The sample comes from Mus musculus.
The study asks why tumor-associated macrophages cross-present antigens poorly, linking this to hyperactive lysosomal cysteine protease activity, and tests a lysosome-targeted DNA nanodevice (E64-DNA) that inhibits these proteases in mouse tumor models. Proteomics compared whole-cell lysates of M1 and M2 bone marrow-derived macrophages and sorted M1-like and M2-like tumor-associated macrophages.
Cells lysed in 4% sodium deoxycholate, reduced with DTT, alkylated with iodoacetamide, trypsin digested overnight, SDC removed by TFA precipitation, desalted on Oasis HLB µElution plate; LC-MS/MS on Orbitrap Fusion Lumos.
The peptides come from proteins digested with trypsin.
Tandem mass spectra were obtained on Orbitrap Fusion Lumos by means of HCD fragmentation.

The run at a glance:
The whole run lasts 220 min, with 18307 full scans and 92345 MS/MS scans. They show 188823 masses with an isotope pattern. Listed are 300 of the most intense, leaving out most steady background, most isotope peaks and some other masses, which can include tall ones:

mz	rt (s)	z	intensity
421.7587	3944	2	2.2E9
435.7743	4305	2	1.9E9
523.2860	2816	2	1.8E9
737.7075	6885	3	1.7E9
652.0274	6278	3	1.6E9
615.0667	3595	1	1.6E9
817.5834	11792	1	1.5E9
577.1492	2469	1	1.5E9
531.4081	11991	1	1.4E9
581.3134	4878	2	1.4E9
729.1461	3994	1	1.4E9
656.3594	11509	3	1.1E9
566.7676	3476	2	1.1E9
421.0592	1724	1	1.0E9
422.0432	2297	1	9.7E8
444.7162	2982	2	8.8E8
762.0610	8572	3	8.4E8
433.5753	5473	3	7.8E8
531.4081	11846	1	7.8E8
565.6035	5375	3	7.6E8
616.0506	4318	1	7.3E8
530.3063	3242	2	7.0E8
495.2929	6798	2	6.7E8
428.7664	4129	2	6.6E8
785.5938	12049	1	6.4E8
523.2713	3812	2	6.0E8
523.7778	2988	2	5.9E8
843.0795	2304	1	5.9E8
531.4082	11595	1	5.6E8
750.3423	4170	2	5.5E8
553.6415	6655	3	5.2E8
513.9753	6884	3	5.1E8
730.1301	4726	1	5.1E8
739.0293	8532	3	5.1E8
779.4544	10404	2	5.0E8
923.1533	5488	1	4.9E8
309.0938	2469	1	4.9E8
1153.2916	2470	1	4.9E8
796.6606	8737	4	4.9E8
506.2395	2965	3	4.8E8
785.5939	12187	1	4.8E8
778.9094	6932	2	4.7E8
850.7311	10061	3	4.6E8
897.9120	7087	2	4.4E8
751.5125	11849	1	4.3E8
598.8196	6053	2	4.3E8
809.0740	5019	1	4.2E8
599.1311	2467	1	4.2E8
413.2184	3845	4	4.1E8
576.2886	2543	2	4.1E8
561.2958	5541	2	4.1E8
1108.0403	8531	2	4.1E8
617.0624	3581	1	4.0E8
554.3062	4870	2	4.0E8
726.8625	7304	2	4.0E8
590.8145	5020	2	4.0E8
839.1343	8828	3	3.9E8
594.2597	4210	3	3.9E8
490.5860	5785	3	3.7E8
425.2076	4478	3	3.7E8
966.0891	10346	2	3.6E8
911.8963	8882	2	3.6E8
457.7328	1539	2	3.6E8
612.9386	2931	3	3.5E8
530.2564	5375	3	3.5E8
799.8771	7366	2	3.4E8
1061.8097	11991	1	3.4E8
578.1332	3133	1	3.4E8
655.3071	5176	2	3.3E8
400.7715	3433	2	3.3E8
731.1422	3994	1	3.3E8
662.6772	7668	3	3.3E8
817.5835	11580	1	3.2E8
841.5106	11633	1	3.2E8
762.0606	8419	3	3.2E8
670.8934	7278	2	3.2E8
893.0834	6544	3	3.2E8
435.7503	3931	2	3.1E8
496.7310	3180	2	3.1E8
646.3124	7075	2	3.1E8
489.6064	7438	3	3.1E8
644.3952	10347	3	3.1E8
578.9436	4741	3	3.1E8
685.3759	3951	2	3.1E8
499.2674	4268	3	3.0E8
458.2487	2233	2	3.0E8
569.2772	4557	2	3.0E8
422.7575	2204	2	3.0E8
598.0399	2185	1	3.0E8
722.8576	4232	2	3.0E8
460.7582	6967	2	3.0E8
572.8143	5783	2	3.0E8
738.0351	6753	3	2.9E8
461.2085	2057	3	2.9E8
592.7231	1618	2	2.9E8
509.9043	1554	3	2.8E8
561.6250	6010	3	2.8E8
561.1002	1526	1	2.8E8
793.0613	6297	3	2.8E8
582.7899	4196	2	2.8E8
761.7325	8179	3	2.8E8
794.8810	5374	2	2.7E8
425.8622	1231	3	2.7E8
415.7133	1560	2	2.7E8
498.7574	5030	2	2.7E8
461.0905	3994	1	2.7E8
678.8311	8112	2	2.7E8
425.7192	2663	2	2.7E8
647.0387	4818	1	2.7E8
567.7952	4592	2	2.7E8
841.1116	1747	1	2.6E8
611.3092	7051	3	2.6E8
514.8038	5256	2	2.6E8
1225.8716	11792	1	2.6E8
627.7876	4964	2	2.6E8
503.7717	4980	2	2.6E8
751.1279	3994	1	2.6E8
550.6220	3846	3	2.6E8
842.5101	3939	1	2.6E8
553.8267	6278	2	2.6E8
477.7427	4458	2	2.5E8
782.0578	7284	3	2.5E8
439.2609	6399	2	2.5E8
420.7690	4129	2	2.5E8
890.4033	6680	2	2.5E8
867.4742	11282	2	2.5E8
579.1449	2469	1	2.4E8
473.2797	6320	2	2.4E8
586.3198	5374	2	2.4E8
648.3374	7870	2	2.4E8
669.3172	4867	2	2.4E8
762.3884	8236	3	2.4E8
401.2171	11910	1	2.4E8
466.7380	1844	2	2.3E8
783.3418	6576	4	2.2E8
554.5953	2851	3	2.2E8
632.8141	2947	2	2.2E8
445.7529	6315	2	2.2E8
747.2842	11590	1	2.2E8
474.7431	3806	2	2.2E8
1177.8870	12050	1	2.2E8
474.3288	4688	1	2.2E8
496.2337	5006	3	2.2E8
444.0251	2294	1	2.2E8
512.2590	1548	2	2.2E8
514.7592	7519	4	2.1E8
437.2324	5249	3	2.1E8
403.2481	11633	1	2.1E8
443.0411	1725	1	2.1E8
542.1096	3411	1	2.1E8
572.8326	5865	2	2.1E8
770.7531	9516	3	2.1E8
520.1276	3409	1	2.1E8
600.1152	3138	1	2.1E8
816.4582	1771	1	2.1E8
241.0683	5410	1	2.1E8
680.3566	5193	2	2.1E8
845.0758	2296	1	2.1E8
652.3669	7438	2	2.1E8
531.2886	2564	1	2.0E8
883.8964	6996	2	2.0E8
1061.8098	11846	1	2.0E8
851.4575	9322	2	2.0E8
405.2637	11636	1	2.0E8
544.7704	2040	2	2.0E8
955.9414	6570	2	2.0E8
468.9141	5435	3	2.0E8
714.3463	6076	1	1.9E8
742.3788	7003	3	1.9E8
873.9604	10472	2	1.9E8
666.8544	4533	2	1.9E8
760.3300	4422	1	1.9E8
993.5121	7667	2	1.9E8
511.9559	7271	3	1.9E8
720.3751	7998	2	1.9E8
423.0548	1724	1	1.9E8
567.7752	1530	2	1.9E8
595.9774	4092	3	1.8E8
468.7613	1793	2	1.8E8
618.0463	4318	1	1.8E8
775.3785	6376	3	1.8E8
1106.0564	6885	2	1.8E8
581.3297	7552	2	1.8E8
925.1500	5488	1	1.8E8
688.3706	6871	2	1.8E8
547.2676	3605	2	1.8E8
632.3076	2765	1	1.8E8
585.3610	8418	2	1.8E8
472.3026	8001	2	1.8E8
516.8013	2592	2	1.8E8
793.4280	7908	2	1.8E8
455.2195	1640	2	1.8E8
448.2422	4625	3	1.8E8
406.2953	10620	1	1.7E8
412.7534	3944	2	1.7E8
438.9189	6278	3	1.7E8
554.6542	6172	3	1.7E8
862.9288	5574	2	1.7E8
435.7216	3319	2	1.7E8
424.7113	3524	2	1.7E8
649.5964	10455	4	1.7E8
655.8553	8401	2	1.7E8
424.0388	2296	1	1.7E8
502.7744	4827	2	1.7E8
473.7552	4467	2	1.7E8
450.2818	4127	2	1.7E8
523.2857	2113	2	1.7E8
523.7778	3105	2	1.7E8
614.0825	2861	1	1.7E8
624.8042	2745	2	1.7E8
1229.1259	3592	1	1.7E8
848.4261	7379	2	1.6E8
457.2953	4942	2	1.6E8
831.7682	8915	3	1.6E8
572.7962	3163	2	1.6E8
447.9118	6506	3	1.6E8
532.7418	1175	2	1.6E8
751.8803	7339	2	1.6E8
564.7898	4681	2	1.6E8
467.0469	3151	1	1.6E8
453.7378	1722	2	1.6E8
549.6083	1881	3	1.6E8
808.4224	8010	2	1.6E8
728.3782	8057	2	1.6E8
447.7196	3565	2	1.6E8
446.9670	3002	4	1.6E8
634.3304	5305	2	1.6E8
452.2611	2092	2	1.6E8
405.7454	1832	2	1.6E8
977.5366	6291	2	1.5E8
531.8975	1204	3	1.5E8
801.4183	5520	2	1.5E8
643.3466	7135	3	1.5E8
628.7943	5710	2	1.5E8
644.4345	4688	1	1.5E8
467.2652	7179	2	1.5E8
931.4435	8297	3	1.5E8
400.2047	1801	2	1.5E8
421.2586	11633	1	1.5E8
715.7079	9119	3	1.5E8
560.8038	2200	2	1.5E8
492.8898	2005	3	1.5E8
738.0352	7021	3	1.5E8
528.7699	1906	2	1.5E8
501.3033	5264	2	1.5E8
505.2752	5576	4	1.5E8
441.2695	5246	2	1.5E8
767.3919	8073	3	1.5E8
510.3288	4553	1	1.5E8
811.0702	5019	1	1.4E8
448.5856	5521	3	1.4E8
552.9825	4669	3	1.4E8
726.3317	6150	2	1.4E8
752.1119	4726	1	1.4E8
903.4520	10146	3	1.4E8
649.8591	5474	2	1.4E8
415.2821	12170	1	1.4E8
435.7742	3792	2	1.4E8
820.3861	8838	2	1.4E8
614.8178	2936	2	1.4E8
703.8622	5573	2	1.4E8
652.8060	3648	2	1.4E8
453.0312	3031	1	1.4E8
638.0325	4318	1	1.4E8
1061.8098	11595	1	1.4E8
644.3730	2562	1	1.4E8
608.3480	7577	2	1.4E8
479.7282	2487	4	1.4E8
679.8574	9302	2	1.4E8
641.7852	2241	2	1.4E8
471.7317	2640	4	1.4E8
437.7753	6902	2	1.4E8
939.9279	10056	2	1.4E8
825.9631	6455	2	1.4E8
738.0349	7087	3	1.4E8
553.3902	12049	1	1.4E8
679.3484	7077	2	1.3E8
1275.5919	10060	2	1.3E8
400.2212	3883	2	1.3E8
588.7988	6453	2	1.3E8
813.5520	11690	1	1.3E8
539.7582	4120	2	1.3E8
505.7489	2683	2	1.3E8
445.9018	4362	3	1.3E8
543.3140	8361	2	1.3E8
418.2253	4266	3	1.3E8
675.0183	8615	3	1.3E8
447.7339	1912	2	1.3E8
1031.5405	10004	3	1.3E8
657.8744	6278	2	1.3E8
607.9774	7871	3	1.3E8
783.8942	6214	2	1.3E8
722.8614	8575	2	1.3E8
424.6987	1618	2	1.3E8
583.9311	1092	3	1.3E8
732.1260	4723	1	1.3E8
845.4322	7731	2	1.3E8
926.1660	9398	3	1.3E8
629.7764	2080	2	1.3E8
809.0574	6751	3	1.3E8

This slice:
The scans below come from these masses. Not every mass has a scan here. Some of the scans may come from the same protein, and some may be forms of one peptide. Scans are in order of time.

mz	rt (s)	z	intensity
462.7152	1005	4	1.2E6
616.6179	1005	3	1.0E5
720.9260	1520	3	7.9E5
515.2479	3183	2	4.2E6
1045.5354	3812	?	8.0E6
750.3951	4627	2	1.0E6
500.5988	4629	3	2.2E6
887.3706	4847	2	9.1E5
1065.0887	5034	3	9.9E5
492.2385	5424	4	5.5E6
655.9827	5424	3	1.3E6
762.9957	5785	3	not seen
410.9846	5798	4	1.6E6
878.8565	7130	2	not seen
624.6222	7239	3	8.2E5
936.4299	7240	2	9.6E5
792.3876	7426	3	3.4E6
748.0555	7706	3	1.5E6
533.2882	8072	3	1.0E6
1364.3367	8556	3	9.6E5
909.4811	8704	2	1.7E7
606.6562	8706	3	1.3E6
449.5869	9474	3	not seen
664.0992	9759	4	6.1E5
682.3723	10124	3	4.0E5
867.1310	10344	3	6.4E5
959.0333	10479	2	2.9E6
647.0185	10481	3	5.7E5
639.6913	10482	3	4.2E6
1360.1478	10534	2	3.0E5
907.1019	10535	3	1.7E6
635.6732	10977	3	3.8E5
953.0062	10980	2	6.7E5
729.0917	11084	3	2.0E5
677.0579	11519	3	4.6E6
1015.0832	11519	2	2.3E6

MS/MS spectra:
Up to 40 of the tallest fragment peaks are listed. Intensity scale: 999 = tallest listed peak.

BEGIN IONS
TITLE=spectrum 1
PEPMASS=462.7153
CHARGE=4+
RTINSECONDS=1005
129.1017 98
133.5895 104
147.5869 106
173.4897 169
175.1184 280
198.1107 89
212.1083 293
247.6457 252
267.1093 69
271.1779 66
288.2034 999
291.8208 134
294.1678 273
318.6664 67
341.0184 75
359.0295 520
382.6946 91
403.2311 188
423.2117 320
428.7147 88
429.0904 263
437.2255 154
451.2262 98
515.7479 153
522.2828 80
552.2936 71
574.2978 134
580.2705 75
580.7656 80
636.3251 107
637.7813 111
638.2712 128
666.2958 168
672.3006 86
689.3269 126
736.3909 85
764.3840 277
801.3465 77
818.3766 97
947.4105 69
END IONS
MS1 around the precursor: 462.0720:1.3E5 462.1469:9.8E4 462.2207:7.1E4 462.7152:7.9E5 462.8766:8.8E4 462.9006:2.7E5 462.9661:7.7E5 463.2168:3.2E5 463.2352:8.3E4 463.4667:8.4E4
Ions assigned:
175.12	y1
288.20	y2
403.23	y3
574.30	y5
689.33	y6
818.38	y7
947.41	y8
294.17	b2
147.59	b2²⁺
423.21	b3
212.11	b3²⁺
522.28	b4
636.33	b5
318.67	b5²⁺
764.38	b6
382.69	b6²⁺
451.23	b7²⁺
515.75	b8²⁺
580.27	b9²⁺
637.78	b10²⁺
666.30	b11²⁺
271.18	y2-NH3
672.30	y6-NH3
801.35	y7-NH3
736.39	a6
267.11	HE internal
Call: RHEVNQHEEDGNDLR
How sure: 99%
Protein: Protein CUSTOS (Custos, Q3UY34)

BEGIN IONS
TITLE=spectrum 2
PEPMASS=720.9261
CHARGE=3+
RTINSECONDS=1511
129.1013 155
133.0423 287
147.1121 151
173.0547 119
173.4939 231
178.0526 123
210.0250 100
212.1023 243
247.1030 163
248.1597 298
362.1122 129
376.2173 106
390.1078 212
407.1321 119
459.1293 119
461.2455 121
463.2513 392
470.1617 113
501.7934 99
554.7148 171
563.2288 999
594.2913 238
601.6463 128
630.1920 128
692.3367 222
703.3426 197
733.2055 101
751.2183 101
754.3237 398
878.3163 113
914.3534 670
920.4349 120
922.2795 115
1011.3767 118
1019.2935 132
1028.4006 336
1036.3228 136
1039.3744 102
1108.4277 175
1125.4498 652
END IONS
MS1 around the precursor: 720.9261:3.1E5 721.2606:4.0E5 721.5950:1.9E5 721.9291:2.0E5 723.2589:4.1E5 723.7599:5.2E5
Ions assigned:
147.11	y1
248.16	y2
376.22	y3
463.25	y4
594.29	y5
754.32	y6
914.35	y7
1028.40	y8
1125.45	y9
563.23	y9²⁺
173.05	b2
390.11	b4
751.22	b8
922.28	b10
1036.32	b11
129.10	y1-H2O
1011.38	y8-NH3
1108.43	y9-NH3
554.71	y9-NH3²⁺
733.21	b8-H2O
1019.29	b11-NH3
362.11	a4
212.10	NP internal
133.04	imm(C(cam))
Call: DGGC[Carbamidomethyl]C[Carbamidomethyl]GGSGNNPNC[Carbamidomethyl]C[Carbamidomethyl]MSQTK
How sure: 99%
Protein: Xanthine dehydrogenase/oxidase (Xdh, Q00519)

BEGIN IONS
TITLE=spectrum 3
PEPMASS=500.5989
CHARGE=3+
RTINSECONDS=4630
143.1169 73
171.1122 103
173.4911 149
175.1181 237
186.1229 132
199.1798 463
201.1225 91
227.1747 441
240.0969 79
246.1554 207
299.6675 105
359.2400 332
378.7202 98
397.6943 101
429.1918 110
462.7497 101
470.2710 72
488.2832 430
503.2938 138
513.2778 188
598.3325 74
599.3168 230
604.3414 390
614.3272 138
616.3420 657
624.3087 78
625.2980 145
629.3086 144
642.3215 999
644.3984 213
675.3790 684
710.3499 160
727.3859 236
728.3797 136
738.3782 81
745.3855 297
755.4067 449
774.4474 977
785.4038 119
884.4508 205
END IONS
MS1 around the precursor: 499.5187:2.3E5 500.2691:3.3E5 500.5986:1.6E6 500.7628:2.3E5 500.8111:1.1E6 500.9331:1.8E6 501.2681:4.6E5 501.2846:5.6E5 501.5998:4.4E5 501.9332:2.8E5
Ions assigned:
175.12	y1
246.16	y2
359.24	y3
488.28	y4
616.34	y5
745.39	y6
513.28	b4
642.32	b5
755.41	b6
884.45	b7
470.27	y4-H2O
598.33	y5-H2O
599.32	y5-NH3
299.67	y5-H2O²⁺
624.31	b5-H2O
625.30	b5-NH3
738.38	b6-NH3
614.33	a5
Call: QRVEELEQELAR
How sure: 99%
Protein: Ubiquitin-like modifier-activating enzyme 5 (Uba5, Q8VE47)

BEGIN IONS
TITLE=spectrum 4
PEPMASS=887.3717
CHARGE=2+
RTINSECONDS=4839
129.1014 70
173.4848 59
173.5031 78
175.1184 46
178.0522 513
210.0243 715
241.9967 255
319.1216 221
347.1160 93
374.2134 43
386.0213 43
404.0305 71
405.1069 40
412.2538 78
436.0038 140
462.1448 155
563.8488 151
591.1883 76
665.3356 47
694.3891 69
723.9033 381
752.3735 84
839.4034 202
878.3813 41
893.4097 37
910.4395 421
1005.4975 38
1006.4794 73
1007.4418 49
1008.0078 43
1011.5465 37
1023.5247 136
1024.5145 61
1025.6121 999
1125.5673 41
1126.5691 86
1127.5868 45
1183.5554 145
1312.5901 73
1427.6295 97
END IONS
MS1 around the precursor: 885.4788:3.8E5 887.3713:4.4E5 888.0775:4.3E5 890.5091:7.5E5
Ions assigned:
175.12	y1
374.21	y3
665.34	y5
752.37	y6
839.40	y7
910.44	y8
1023.52	y9
1183.56	y10
1312.59	y11
1427.63	y12
347.12	b2
462.14	b3
591.19	b4
893.41	y8-NH3
1005.50	y9-H2O
1006.48	y9-NH3
319.12	a2
878.38	parent-H2O²⁺
405.11	DEC[Carbamidomethyl] internal
Call: C[Carbamidomethyl]WDEC[Carbamidomethyl]IASSQYQAR
How sure: 99%
Protein: Xanthine dehydrogenase/oxidase (Xdh, Q00519)

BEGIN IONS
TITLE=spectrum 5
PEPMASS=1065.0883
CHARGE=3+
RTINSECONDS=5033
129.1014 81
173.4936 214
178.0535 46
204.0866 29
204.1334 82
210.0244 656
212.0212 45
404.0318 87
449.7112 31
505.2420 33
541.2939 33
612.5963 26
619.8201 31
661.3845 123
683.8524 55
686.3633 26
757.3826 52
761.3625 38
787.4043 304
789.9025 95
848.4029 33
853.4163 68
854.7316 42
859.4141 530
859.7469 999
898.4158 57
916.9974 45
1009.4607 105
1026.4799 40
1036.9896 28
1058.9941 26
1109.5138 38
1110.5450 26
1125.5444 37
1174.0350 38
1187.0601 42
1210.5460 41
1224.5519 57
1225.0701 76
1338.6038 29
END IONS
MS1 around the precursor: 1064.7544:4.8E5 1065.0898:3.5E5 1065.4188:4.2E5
Ions assigned: no assignments
Call: unknown

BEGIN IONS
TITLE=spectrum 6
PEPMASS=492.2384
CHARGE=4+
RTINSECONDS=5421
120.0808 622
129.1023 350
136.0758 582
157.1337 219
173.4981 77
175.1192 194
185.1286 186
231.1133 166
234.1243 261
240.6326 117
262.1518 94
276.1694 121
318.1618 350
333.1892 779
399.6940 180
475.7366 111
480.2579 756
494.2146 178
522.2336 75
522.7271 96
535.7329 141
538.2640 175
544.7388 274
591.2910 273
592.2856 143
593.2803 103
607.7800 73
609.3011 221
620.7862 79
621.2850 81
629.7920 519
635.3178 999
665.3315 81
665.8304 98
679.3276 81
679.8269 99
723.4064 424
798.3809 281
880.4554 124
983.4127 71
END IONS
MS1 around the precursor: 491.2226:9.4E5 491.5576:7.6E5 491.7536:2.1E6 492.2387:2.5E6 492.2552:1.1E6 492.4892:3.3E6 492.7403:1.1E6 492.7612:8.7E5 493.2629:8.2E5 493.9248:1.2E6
Ions assigned:
175.12	y1
333.19	y3
480.26	y4
240.63	y4²⁺
609.30	y5
276.17	b2
593.28	b5
494.21	b8²⁺
544.74	b9²⁺
629.79	b11²⁺
679.33	b12²⁺
591.29	y5-H2O
231.11	b4-NH3²⁺
535.73	b9-H2O²⁺
620.79	b11-H2O²⁺
120.08	imm(F)
621.29	b11-H2O²⁺ M+1
679.83	b12²⁺ M+1
Call: KFMADC[Carbamidomethyl]PHTIGVEFGTR
How sure: 99%
Protein: Ras-related protein Rab-14 (Rab14, Q91V41)

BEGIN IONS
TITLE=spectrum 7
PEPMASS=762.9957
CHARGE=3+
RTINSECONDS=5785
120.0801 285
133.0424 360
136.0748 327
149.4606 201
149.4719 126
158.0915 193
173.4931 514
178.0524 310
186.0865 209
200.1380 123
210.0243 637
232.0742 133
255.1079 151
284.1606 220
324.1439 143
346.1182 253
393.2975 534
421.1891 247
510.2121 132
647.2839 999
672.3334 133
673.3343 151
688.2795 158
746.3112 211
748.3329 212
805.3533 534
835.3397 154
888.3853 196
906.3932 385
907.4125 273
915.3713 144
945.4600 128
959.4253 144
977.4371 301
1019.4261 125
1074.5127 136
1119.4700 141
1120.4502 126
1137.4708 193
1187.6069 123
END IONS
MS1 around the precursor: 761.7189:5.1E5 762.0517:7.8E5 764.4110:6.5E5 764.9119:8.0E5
Ions assigned:
421.19	y3
647.28	y5
324.14	y5²⁺
748.33	y6
805.35	y7
906.39	y8
977.44	y9
1137.47	y10
186.09	b2
346.12	b3
688.28	b6
835.34	b7
888.39	y8-H2O
959.43	y9-H2O
1119.47	y10-H2O
1120.45	y10-NH3
1019.43	b9-H2O
158.09	a2
232.07	AC[Carbamidomethyl] internal
120.08	imm(F)
133.04	imm(C(cam))
Call: NAC[Carbamidomethyl]VDQFTTLC[Carbamidomethyl]ATGTPENC[Carbamidomethyl]K
How sure: 99%
Protein: Xanthine dehydrogenase/oxidase (Xdh, Q00519)

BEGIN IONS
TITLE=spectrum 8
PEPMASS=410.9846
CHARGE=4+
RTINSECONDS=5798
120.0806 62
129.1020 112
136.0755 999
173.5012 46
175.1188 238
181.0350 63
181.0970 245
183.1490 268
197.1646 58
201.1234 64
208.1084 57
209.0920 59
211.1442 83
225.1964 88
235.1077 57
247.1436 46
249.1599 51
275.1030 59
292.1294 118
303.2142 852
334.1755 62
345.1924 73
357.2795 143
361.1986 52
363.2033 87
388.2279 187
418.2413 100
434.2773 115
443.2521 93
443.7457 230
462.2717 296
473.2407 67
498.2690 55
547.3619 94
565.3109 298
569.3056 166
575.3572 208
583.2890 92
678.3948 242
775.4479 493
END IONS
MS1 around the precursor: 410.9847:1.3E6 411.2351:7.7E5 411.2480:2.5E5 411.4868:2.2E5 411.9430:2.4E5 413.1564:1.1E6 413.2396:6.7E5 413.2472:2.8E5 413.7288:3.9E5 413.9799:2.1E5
Ions assigned:
175.12	y1
303.21	y2
418.24	y3
565.31	y4
678.39	y5
775.45	y6
388.23	y6²⁺
363.20	b3
462.27	b4
575.36	b5
443.25	y7-H2O²⁺
443.75	y7-NH3²⁺
345.19	b3-H2O
361.20	b6-NH3²⁺
434.28	a4
547.36	a5
183.15	PL-CO internal
211.14	PL internal
235.11	YA internal
292.13	YQ internal
334.18	YAV internal
473.24	PLFD internal
120.08	imm(F)
136.08	imm(Y)
Call: KYAVLYQPLFDKR
How sure: 99%
Protein: Nucleosome assembly protein 1-like 1 (Nap1l1, P28656)

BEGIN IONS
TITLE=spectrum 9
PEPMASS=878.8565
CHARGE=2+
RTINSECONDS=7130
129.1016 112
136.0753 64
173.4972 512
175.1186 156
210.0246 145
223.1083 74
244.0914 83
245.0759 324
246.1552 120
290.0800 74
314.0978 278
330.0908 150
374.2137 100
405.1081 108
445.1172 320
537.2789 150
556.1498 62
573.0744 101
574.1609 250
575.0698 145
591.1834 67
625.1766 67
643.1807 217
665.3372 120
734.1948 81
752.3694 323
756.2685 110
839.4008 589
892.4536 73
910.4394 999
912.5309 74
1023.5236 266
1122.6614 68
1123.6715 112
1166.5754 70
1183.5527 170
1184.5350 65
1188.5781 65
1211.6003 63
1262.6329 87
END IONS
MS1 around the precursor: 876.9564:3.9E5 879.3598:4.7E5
Relative to scan 4, this peptide measures about 17.03 Da lighter. Shared peaks include scan 4's y1, y3, y5, y6, y7, y8, y9 and y10. Shifted by that mass: that scan's b2 to 330.09, b3 to 445.12, b4 to 574.16.
Ions assigned:
175.12	y1
246.16	y2
374.21	y3
537.28	y4
665.34	y5
752.37	y6
839.40	y7
910.44	y8
1023.52	y9
1183.55	y10
330.09	b2
445.12	b3
574.16	b4
734.19	b5
556.15	b4-H2O
245.08	DE internal
290.08	EC[Carbamidomethyl] internal
405.11	DEC[Carbamidomethyl] internal
591.18	WDEC[Carbamidomethyl] internal
136.08	imm(Y)
Call: C[Pyro-carbamidomethyl]WDEC[Carbamidomethyl]IASSQYQAR
How sure: 75%
Not ruled out: anything else (confidence 25%)
Protein: Xanthine dehydrogenase/oxidase (Xdh, Q00519), if the peptide is right

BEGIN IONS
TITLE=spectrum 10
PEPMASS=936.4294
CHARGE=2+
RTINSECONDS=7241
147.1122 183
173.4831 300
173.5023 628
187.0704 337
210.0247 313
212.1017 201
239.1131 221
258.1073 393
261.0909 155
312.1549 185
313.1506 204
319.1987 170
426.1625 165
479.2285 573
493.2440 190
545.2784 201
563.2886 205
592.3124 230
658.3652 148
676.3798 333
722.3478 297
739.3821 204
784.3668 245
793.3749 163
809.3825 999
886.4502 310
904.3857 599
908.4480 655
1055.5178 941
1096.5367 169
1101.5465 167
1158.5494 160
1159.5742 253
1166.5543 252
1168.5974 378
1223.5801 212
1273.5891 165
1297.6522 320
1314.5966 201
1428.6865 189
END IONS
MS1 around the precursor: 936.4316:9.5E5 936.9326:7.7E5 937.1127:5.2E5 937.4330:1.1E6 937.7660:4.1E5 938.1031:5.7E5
Ions assigned:
147.11	y1
493.24	y4
722.35	y6
809.38	y7
908.45	y8
1055.52	y9
1168.60	y10
1297.65	y11
1428.69	y12
187.07	b2
258.11	b3
426.16	b5-H2O
261.09	EM internal
Call: GEAGEMELFVSTQNTMK
How sure: 99%
Protein: Xanthine dehydrogenase/oxidase (Xdh, Q00519)

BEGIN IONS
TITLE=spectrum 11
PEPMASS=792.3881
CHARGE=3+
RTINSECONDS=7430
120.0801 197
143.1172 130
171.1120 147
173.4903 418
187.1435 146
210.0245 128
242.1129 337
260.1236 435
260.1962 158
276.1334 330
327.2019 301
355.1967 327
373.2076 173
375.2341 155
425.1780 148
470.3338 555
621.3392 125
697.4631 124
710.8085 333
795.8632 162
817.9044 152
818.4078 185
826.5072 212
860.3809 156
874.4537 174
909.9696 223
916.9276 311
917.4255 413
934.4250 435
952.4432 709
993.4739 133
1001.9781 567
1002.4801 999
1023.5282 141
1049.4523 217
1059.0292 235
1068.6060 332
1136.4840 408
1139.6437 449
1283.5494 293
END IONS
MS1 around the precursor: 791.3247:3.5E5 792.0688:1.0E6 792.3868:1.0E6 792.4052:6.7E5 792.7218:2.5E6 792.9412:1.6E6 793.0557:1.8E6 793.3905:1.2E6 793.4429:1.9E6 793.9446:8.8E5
Ions assigned:
375.23	y3
934.43	y9
1049.45	y10
1136.48	y11
1283.55	y12
710.81	y13²⁺
795.86	y15²⁺
860.38	y16²⁺
916.93	y17²⁺
952.44	y18²⁺
1001.98	y19²⁺
260.12	b3
373.21	b4
993.47	y19-NH3²⁺
242.11	b3-H2O
355.20	b4-H2O
143.12	VA-CO internal
171.11	VA internal
120.08	imm(F)
917.43	y17²⁺ M+1
1002.48	y19²⁺ M+1
Call: TGTIVALEVAHFSN[Deamidated]GGNSEDLSR
How sure: 99%
Protein: Xanthine dehydrogenase/oxidase (Xdh, Q00519)

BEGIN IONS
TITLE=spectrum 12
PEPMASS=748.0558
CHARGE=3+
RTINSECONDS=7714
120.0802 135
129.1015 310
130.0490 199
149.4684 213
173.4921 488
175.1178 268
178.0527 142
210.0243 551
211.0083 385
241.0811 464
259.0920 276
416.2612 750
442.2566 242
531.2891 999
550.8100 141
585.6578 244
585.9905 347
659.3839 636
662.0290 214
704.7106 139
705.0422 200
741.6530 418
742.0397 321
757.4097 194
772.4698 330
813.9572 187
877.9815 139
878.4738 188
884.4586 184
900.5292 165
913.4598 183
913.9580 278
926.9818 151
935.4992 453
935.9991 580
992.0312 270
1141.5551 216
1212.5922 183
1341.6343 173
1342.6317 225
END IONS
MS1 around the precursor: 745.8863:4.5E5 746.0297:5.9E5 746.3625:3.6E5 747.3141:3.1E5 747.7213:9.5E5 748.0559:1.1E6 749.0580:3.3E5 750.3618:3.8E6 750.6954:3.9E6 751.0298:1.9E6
Ions assigned: no assignments
Call: unknown

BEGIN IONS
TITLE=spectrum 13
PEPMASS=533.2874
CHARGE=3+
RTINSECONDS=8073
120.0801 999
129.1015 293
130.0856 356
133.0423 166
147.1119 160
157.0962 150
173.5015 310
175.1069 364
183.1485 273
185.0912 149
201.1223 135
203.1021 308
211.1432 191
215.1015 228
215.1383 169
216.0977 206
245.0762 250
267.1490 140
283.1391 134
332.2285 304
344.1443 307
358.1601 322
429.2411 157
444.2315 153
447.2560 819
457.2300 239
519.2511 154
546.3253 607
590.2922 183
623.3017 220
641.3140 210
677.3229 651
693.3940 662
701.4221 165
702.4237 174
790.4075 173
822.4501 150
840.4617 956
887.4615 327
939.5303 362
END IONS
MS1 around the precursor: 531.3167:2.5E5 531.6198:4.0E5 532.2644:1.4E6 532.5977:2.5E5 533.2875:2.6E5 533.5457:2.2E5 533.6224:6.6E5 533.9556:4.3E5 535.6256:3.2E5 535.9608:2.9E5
Ions assigned:
147.11	y1
332.23	y3
447.26	y4
546.33	y5
693.39	y6
840.46	y7
939.53	y8
203.10	b2
129.10	y1-H2O
130.09	y1-NH3
185.09	b2-H2O
641.31	b6-H2O
175.11	a2
201.12	TV internal
215.10	VD internal
245.08	DE internal
344.14	VDE internal
358.16	DEL internal
457.23	VDEL internal
120.08	imm(F)
Call: TTVDELVFFVN[Deamidated]GKK
How sure: 98%
Protein: Xanthine dehydrogenase/oxidase (Xdh, Q00519)

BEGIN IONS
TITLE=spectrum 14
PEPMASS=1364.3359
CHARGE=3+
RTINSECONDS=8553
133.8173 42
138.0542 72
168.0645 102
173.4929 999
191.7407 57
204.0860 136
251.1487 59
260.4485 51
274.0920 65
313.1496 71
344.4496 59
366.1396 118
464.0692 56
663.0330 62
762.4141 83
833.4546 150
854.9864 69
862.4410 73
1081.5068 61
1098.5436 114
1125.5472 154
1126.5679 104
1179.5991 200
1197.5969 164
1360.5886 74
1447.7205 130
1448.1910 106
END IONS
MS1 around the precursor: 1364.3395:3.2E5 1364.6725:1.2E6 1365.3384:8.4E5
Ions assigned:
762.41	y6
833.45	y7
1125.55	y9
251.15	b2
1098.54	b10
1197.60	b11
1081.51	b10-NH3
1179.60	b11-H2O
313.15	PNT internal
Call: IHITETSTNTVPNTSPTAASASADLN[Deamidated]GQAIYEAC[Carbamidomethyl]QTILK via the M+1 peak
How sure: 45%
Not ruled out: IHITETSTNTVPN[Deamidated]TSPTAASASADLNGQAIYEAC[Carbamidomethyl]QTILK via the M+1 peak (confidence 10%); anything else (confidence 45%)
Protein: Xanthine dehydrogenase/oxidase (Xdh, Q00519), if the peptide is right

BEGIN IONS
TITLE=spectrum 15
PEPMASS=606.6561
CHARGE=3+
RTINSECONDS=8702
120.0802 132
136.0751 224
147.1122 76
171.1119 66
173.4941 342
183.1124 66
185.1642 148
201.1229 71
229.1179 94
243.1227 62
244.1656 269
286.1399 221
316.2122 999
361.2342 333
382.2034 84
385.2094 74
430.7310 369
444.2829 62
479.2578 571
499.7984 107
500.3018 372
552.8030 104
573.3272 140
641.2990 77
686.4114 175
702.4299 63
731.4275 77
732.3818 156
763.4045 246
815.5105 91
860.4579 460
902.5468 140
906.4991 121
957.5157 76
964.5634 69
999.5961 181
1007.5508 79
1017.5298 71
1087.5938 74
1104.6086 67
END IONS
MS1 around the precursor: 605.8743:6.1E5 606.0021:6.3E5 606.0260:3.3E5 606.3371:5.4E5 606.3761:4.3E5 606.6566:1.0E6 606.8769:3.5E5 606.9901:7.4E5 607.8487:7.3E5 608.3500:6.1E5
Ions assigned:
147.11	y1
244.17	y2
444.28	y4
573.33	y5
686.41	y6
906.50	y8
1007.55	y9
1104.61	y10
552.80	y10²⁺
229.12	b2
286.14	b3
201.12	a2
385.21	DGLV internal
136.08	imm(Y)
Call: LDGLVDTPTGYIESLPK
How sure: 99%
Protein: Nucleosome assembly protein 1-like 1 (Nap1l1, P28656)

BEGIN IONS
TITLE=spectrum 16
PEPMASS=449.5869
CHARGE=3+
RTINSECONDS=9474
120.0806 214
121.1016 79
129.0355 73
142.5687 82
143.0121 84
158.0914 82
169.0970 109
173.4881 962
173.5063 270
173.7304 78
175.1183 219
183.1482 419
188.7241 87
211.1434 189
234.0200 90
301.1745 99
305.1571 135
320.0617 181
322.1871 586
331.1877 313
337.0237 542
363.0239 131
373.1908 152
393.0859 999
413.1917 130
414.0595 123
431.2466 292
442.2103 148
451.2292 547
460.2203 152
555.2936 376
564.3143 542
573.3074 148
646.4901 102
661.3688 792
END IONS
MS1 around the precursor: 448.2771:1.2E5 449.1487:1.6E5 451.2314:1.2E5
Ions assigned:
175.12	y1
322.19	y2
451.23	y3
564.31	y4
661.37	y5
331.19	y5²⁺
431.25	y7²⁺
211.14	b2
573.31	b6
158.09	y1-NH3
305.16	y2-NH3
555.29	b6-H2O
183.15	a2
169.10	PA internal
460.22	PAFGS internal
120.08	imm(F)
Call: IPAFGSIPIEFR
How sure: 99%
Protein: Xanthine dehydrogenase/oxidase (Xdh, Q00519)

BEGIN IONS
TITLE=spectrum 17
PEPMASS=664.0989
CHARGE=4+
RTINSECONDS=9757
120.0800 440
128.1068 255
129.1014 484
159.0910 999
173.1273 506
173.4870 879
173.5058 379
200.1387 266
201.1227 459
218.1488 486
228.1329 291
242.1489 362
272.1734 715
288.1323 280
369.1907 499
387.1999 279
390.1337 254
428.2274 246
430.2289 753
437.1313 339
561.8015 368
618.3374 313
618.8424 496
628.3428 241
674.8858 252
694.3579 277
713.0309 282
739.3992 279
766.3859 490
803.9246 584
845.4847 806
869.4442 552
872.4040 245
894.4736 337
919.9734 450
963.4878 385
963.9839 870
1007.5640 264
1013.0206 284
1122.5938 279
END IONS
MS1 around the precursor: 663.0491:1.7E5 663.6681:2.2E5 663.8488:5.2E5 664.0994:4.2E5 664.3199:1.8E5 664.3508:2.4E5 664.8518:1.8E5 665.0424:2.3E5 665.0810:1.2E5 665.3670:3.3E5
Ions assigned:
218.15	y2
430.23	y4
766.39	y7
894.47	y8
1007.56	y9
1122.59	y10
561.80	y10²⁺
618.34	y11²⁺
674.89	y12²⁺
739.40	y13²⁺
803.92	y14²⁺
869.44	y15²⁺
919.97	y16²⁺
963.49	y17²⁺
1013.02	y18²⁺
201.12	b2
387.20	b3
628.34	b5
129.10	y1-H2O
200.14	y2-H2O
369.19	b3-H2O
173.13	a2
228.13	QV internal
242.15	IQ internal
288.13	TW internal
390.13	MEE internal
428.23	WIQ internal
159.09	imm(W)
618.84	y11²⁺ M+1
963.98	y17²⁺ M+1
Call: VTWIQVSTMEELLDLKAQHPDAK via the M+1 peak
How sure: 99%
Protein: Xanthine dehydrogenase/oxidase (Xdh, Q00519)

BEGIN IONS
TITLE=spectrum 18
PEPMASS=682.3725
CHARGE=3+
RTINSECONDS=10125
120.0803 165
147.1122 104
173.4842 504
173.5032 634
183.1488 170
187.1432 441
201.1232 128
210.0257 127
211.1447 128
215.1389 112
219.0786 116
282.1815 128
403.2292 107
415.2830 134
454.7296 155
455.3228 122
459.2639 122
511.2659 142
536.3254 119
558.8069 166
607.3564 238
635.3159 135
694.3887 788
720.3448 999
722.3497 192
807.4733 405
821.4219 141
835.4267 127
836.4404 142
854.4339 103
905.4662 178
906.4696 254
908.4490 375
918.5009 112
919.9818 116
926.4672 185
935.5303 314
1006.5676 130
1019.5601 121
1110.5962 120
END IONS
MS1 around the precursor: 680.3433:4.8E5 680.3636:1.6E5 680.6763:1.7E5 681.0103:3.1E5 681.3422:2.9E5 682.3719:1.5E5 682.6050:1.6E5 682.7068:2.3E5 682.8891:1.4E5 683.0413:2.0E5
Ions assigned:
536.33	y4
607.36	y5
694.39	y6
807.47	y7
935.53	y8
1006.57	y9
926.47	b9
918.50	y8-NH3
459.26	y8-H2O²⁺
635.32	b6-H2O
722.35	b7-H2O
821.42	b8-H2O
908.45	b9-H2O
454.73	b9-H2O²⁺
511.27	b10-H2O²⁺
187.14	TI-CO internal
201.12	TV internal
215.14	TI internal
120.08	imm(F)
Call: ETVHSVSVSLAQLSATIFR
How sure: 90%
Protein: Importin-4 (Ipo4, Q8VI75)

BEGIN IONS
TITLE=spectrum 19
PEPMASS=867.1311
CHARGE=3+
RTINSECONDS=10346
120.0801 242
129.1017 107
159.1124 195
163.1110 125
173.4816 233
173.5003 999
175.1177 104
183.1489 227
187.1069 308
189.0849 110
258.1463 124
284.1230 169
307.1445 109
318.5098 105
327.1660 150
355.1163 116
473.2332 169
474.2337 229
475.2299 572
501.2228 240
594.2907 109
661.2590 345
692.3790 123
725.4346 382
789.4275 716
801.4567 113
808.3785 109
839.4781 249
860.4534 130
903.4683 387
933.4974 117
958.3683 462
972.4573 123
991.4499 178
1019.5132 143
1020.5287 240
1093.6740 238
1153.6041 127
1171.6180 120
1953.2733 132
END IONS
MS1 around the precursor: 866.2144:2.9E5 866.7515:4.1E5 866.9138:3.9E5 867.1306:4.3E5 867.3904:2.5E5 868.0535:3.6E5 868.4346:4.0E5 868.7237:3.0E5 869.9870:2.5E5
Ions assigned:
175.12	y1
692.38	y6
789.43	y7
903.47	y8
187.11	b2
258.15	b3
1171.62	b13
327.17	b4-H2O
1153.60	b13-H2O
159.11	a2
Call: SVASIGGNIITASPISDLNPVLM[Oxidation]ASR
How sure: 90%
Protein: Xanthine dehydrogenase/oxidase (Xdh, Q00519)

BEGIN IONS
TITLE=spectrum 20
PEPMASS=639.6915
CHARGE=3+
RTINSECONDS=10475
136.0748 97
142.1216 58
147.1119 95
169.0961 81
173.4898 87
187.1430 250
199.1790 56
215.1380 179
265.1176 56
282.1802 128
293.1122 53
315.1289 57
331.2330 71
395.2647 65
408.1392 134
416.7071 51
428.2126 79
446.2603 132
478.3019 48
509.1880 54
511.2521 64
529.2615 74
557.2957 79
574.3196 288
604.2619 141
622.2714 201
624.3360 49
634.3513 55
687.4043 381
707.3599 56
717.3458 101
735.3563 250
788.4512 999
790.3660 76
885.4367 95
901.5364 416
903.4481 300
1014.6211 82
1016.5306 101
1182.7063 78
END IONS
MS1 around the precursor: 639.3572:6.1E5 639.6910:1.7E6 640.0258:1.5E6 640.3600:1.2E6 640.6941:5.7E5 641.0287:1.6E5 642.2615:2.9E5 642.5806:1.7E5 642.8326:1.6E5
Ions assigned:
147.11	y1
331.23	y3
446.26	y4
574.32	y5
687.40	y6
788.45	y7
901.54	y8
1014.62	y9
1182.71	y11
215.14	b2
622.27	b5
735.36	b6
903.45	b8
1016.53	b9
557.30	y5-NH3
604.26	b5-H2O
717.35	b6-H2O
885.44	b8-H2O
187.14	a2
707.36	a6
169.10	PA internal
265.12	TY internal
282.18	LPA internal
293.11	YE internal
315.13	QDA internal
395.26	LPAI internal
408.14	YED internal
428.21	IQDA internal
509.19	TYED internal
136.07	imm(Y)
Call: ITYEDLPAIITIQDAIK
How sure: 99%
Protein: Xanthine dehydrogenase/oxidase (Xdh, Q00519)

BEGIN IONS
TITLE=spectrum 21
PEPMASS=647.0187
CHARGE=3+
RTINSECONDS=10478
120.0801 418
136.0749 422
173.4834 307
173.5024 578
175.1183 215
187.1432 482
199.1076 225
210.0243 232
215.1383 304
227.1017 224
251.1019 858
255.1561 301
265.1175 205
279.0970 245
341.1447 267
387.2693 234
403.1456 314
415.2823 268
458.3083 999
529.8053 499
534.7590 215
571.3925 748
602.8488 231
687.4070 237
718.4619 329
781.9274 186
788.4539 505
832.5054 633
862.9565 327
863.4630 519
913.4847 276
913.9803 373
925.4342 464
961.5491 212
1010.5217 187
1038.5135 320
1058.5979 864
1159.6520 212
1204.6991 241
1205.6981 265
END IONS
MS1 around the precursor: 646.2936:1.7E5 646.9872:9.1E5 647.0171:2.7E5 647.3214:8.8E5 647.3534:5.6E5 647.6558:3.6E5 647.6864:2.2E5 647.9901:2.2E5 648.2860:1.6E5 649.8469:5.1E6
Ions assigned: no assignments
Call: no peptide assigned

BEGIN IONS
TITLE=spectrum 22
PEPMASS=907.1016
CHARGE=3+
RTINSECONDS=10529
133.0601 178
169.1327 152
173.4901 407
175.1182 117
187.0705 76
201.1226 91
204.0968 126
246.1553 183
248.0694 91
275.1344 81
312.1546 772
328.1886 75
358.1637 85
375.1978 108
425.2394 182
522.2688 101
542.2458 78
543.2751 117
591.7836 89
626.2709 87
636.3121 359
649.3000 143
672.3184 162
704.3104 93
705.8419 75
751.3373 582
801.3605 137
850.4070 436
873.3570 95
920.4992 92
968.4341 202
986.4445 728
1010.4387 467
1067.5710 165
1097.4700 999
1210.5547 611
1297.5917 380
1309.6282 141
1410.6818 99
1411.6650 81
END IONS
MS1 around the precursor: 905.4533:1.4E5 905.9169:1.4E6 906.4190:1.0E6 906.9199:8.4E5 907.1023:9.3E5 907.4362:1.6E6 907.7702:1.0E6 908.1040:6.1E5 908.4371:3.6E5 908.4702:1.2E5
Ions assigned:
175.12	y1
246.16	y2
375.20	y3
522.27	y4
636.31	y5
751.34	y6
850.41	y7
1010.44	y8
1097.47	y9
1210.55	y10
1309.63	y11
201.12	b2
543.28	b6
672.32	b7
801.36	b8
986.44	b10
1297.59	b13
1410.68	b14
968.43	b10-H2O
187.07	EG internal
248.07	SC[Carbamidomethyl] internal
312.15	PVD internal
328.19	VDL internal
425.24	PVDL internal
Call: ISN[Deamidated]GGLEEGQPVDLVLSC[Carbamidomethyl]VDNFEAR
How sure: 90%
Protein: Ubiquitin-like modifier-activating enzyme 5 (Uba5, Q8VE47)

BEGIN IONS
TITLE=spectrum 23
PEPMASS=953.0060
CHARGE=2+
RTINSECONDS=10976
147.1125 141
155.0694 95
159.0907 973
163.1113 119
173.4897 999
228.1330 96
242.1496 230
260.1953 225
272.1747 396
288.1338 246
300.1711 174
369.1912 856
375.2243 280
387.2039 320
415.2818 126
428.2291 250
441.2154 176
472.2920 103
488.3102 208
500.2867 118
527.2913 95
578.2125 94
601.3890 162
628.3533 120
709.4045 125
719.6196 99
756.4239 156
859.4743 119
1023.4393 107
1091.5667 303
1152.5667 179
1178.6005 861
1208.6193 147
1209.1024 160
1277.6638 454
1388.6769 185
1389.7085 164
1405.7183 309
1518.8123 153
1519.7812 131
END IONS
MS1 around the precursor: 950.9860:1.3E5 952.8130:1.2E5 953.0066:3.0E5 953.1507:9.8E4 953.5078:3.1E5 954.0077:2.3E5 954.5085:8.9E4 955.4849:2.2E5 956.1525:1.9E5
Ions assigned:
147.11	y1
260.20	y2
375.22	y3
488.31	y4
601.39	y5
859.47	y7
1091.57	y9
1178.60	y10
1277.66	y11
1405.72	y12
1518.81	y13
387.20	b3
500.29	b4
628.35	b5
1388.68	y12-NH3
369.19	b3-H2O
709.40	b6-H2O
472.29	a4
228.13	QV internal
242.15	IQ internal
272.17	WI-CO internal
288.13	TW internal
300.17	WI internal
428.23	WIQ internal
159.09	imm(W)
Call: VTWIQVSTMEELLDLK
How sure: 99%
Protein: Xanthine dehydrogenase/oxidase (Xdh, Q00519)

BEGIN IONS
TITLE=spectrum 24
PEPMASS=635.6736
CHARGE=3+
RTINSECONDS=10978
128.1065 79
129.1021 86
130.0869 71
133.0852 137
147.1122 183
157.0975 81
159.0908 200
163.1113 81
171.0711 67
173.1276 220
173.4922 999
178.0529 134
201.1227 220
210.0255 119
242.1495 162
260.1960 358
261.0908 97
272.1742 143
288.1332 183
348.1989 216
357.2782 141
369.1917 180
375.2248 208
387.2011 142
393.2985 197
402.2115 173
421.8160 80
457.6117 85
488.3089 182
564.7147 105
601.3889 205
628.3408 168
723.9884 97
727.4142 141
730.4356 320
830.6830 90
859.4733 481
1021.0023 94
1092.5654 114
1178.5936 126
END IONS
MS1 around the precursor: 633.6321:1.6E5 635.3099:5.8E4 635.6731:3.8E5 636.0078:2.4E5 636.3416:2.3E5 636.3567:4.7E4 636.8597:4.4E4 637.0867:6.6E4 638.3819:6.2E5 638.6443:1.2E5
The same neutral mass as scan 23, in a different charge state and at about the same time. Recurring here: that scan's b5, y1, y2, y3, y4, y5, y7 and y10.
Ions assigned:
147.11	y1
260.20	y2
375.22	y3
488.31	y4
601.39	y5
730.44	y6
859.47	y7
1178.59	y10
201.12	b2
387.20	b3
628.34	b5
727.41	b6
129.10	y1-H2O
130.09	y1-NH3
369.19	b3-H2O
173.13	a2
242.15	IQ internal
261.09	ME internal
288.13	TW internal
159.09	imm(W)
Call: VTWIQVSTMEELLDLK
How sure: 99%
Protein: Xanthine dehydrogenase/oxidase (Xdh, Q00519)

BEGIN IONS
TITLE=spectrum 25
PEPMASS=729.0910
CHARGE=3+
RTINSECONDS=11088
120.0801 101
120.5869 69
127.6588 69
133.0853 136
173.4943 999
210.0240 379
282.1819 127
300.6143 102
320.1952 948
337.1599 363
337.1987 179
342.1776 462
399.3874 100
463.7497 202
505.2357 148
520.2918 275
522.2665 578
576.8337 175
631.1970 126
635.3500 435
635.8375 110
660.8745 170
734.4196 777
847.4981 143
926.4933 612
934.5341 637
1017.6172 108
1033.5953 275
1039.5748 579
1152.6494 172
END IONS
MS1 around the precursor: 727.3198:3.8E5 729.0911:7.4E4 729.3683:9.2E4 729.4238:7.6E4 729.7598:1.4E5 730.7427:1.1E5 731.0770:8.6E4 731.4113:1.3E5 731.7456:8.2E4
Ions assigned:
522.27	y4
635.35	y5
734.42	y6
847.50	y7
934.53	y8
1033.60	y9
926.49	b8
463.75	b8²⁺
1039.57	b9
520.29	b9²⁺
576.83	b10²⁺
505.24	y4-NH3
660.87	b12-H2O²⁺
Call: RTLLSPEEILVSIVIPYSR
How sure: 90%
Protein: Xanthine dehydrogenase/oxidase (Xdh, Q00519)

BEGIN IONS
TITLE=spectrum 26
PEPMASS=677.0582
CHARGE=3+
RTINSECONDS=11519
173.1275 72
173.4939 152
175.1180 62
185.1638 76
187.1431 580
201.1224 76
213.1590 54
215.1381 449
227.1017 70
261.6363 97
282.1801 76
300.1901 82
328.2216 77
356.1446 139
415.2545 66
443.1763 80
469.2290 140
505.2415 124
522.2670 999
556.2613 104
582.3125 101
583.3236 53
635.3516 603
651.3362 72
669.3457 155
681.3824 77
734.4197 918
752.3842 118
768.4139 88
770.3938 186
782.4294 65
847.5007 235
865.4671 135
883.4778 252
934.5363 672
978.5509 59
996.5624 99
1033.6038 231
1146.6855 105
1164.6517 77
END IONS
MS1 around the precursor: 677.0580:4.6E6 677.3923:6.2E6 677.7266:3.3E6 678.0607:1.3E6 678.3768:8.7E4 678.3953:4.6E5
Relative to scan 25, this peptide measures about 156.10 Da lighter. Shared peaks include that scan's y4, y5, y6, y7, y8 and y9. Shifted by that mass: scan 25's b8 to 770.39 (b7 here), b9 to 883.48 (b8 here).
Ions assigned:
175.12	y1
522.27	y4
261.64	y4²⁺
635.35	y5
734.42	y6
847.50	y7
934.54	y8
1033.60	y9
1146.69	y10
215.14	b2
328.22	b3
415.25	b4
770.39	b7
883.48	b8
996.56	b9
505.24	y4-NH3
752.38	b7-H2O
865.47	b8-H2O
978.55	b9-H2O
1164.65	b11-H2O
187.14	a2
173.13	LS-CO internal
185.16	LV-CO internal
201.12	LS internal
213.16	LV internal
227.10	PE internal
282.18	LVS-H2O internal
300.19	LVS internal
356.14	PEE internal
443.18	SPEE internal
469.23	PEEI internal
582.31	PEEIL internal
681.38	PEEILV internal
Call: TLLSPEEILVSIVIPYSR
How sure: 99%
Protein: Xanthine dehydrogenase/oxidase (Xdh, Q00519)

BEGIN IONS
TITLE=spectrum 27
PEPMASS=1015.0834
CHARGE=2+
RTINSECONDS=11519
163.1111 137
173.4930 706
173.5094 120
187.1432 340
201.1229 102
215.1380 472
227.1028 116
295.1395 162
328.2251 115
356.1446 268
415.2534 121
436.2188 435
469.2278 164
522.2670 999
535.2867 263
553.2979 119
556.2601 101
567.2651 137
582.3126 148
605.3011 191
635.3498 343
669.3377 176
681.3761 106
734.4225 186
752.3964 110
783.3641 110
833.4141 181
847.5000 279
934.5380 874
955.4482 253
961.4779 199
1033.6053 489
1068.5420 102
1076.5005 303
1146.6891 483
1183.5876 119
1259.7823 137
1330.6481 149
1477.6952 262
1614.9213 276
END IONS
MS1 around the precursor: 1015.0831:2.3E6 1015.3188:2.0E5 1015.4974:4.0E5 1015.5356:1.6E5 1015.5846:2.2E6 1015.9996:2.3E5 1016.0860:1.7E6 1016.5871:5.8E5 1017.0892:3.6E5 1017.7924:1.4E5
Same neutral mass as scan 26, at another charge and at about the same time. Recurring here: scan 26's b4, y4, y5, y6, y7, y8, y9 and y10.
Ions assigned:
522.27	y4
635.35	y5
734.42	y6
847.50	y7
934.54	y8
1033.61	y9
1146.69	y10
1259.78	y11
1614.92	y14
215.14	b2
328.23	b3
415.25	b4
752.40	b7-H2O
187.14	a2
201.12	LS internal
227.10	PE internal
356.14	PEE internal
469.23	PEEI internal
582.31	PEEIL internal
Call: TLLSPEEILVSIVIPYSR
How sure: 99%
Protein: Xanthine dehydrogenase/oxidase (Xdh, Q00519)

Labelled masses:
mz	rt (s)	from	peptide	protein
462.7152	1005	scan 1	RHEVNQHEEDGNDLR	Custos
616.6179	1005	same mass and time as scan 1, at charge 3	RHEVNQHEEDGNDLR	Custos
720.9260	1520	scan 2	DGGC[Carbamidomethyl]C[Carbamidomethyl]GGSGNNPNC[Carbamidomethyl]C[Carbamidomethyl]MSQTK	Xdh
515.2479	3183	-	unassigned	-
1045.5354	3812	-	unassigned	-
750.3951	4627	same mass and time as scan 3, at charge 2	QRVEELEQELAR	Uba5
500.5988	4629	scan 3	QRVEELEQELAR	Uba5
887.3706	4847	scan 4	C[Carbamidomethyl]WDEC[Carbamidomethyl]IASSQYQAR	Xdh
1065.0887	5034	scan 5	unassigned	-
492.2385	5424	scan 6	KFMADC[Carbamidomethyl]PHTIGVEFGTR	Rab14
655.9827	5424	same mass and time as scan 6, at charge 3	KFMADC[Carbamidomethyl]PHTIGVEFGTR	Rab14
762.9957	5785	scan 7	NAC[Carbamidomethyl]VDQFTTLC[Carbamidomethyl]ATGTPENC[Carbamidomethyl]K	Xdh
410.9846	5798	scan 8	KYAVLYQPLFDKR	Nap1l1
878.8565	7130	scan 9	C[Pyro-carbamidomethyl]WDEC[Carbamidomethyl]IASSQYQAR (uncertain)	Xdh, if the peptide is right
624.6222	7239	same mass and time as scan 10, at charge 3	GEAGEMELFVSTQNTMK	Xdh
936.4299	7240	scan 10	GEAGEMELFVSTQNTMK	Xdh
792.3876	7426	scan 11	TGTIVALEVAHFSN[Deamidated]GGNSEDLSR	Xdh
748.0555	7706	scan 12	unassigned	-
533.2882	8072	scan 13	TTVDELVFFVN[Deamidated]GKK	Xdh
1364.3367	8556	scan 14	IHITETSTNTVPNTSPTAASASADLN[Deamidated]GQAIYEAC[Carbamidomethyl]QTILK via the M+1 peak (only a guess)	Xdh, if the peptide is right
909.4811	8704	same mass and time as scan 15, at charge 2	LDGLVDTPTGYIESLPK	Nap1l1
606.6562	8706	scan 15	LDGLVDTPTGYIESLPK	Nap1l1
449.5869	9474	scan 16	IPAFGSIPIEFR	Xdh
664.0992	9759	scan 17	VTWIQVSTMEELLDLKAQHPDAK via the M+1 peak	Xdh
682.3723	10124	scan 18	ETVHSVSVSLAQLSATIFR	Ipo4
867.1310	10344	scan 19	SVASIGGNIITASPISDLNPVLM[Oxidation]ASR	Xdh
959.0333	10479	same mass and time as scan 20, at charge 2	ITYEDLPAIITIQDAIK	Xdh
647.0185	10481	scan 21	unassigned	-
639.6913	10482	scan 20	ITYEDLPAIITIQDAIK	Xdh
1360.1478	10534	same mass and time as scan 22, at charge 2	ISN[Deamidated]GGLEEGQPVDLVLSC[Carbamidomethyl]VDNFEAR	Uba5
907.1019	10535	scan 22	ISN[Deamidated]GGLEEGQPVDLVLSC[Carbamidomethyl]VDNFEAR	Uba5
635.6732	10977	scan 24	VTWIQVSTMEELLDLK	Xdh
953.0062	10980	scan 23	VTWIQVSTMEELLDLK	Xdh
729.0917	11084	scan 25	RTLLSPEEILVSIVIPYSR	Xdh
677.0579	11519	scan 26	TLLSPEEILVSIVIPYSR	Xdh
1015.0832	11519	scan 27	TLLSPEEILVSIVIPYSR	Xdh

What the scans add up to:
- Scans 2, 4, 7, 10, 11, 13, 16, 17, 19, 20, 23, 24, 25, 26 and 27: 13 peptides of Xanthine dehydrogenase/oxidase (Xdh, Q00519). These scans cover residues 4-17, 168-187, 236-258, 346-371, 397-415, 690-706, 758-774, 856-878, 970-983, 1232-1243 and 1310-1329 of its 1335 residues. Scans 9 and 14 may belong here too.
- Scans 3 and 22: 2 peptides of Ubiquitin-like modifier-activating enzyme 5 (Uba5, Q8VE47). These scans cover residues 10-21 and 162-186 of its 403 residues.
- Scans 8 and 15: 2 peptides of Nucleosome assembly protein 1-like 1 (Nap1l1, P28656). These scans cover residues 56-72 and 105-117 of its 391 residues.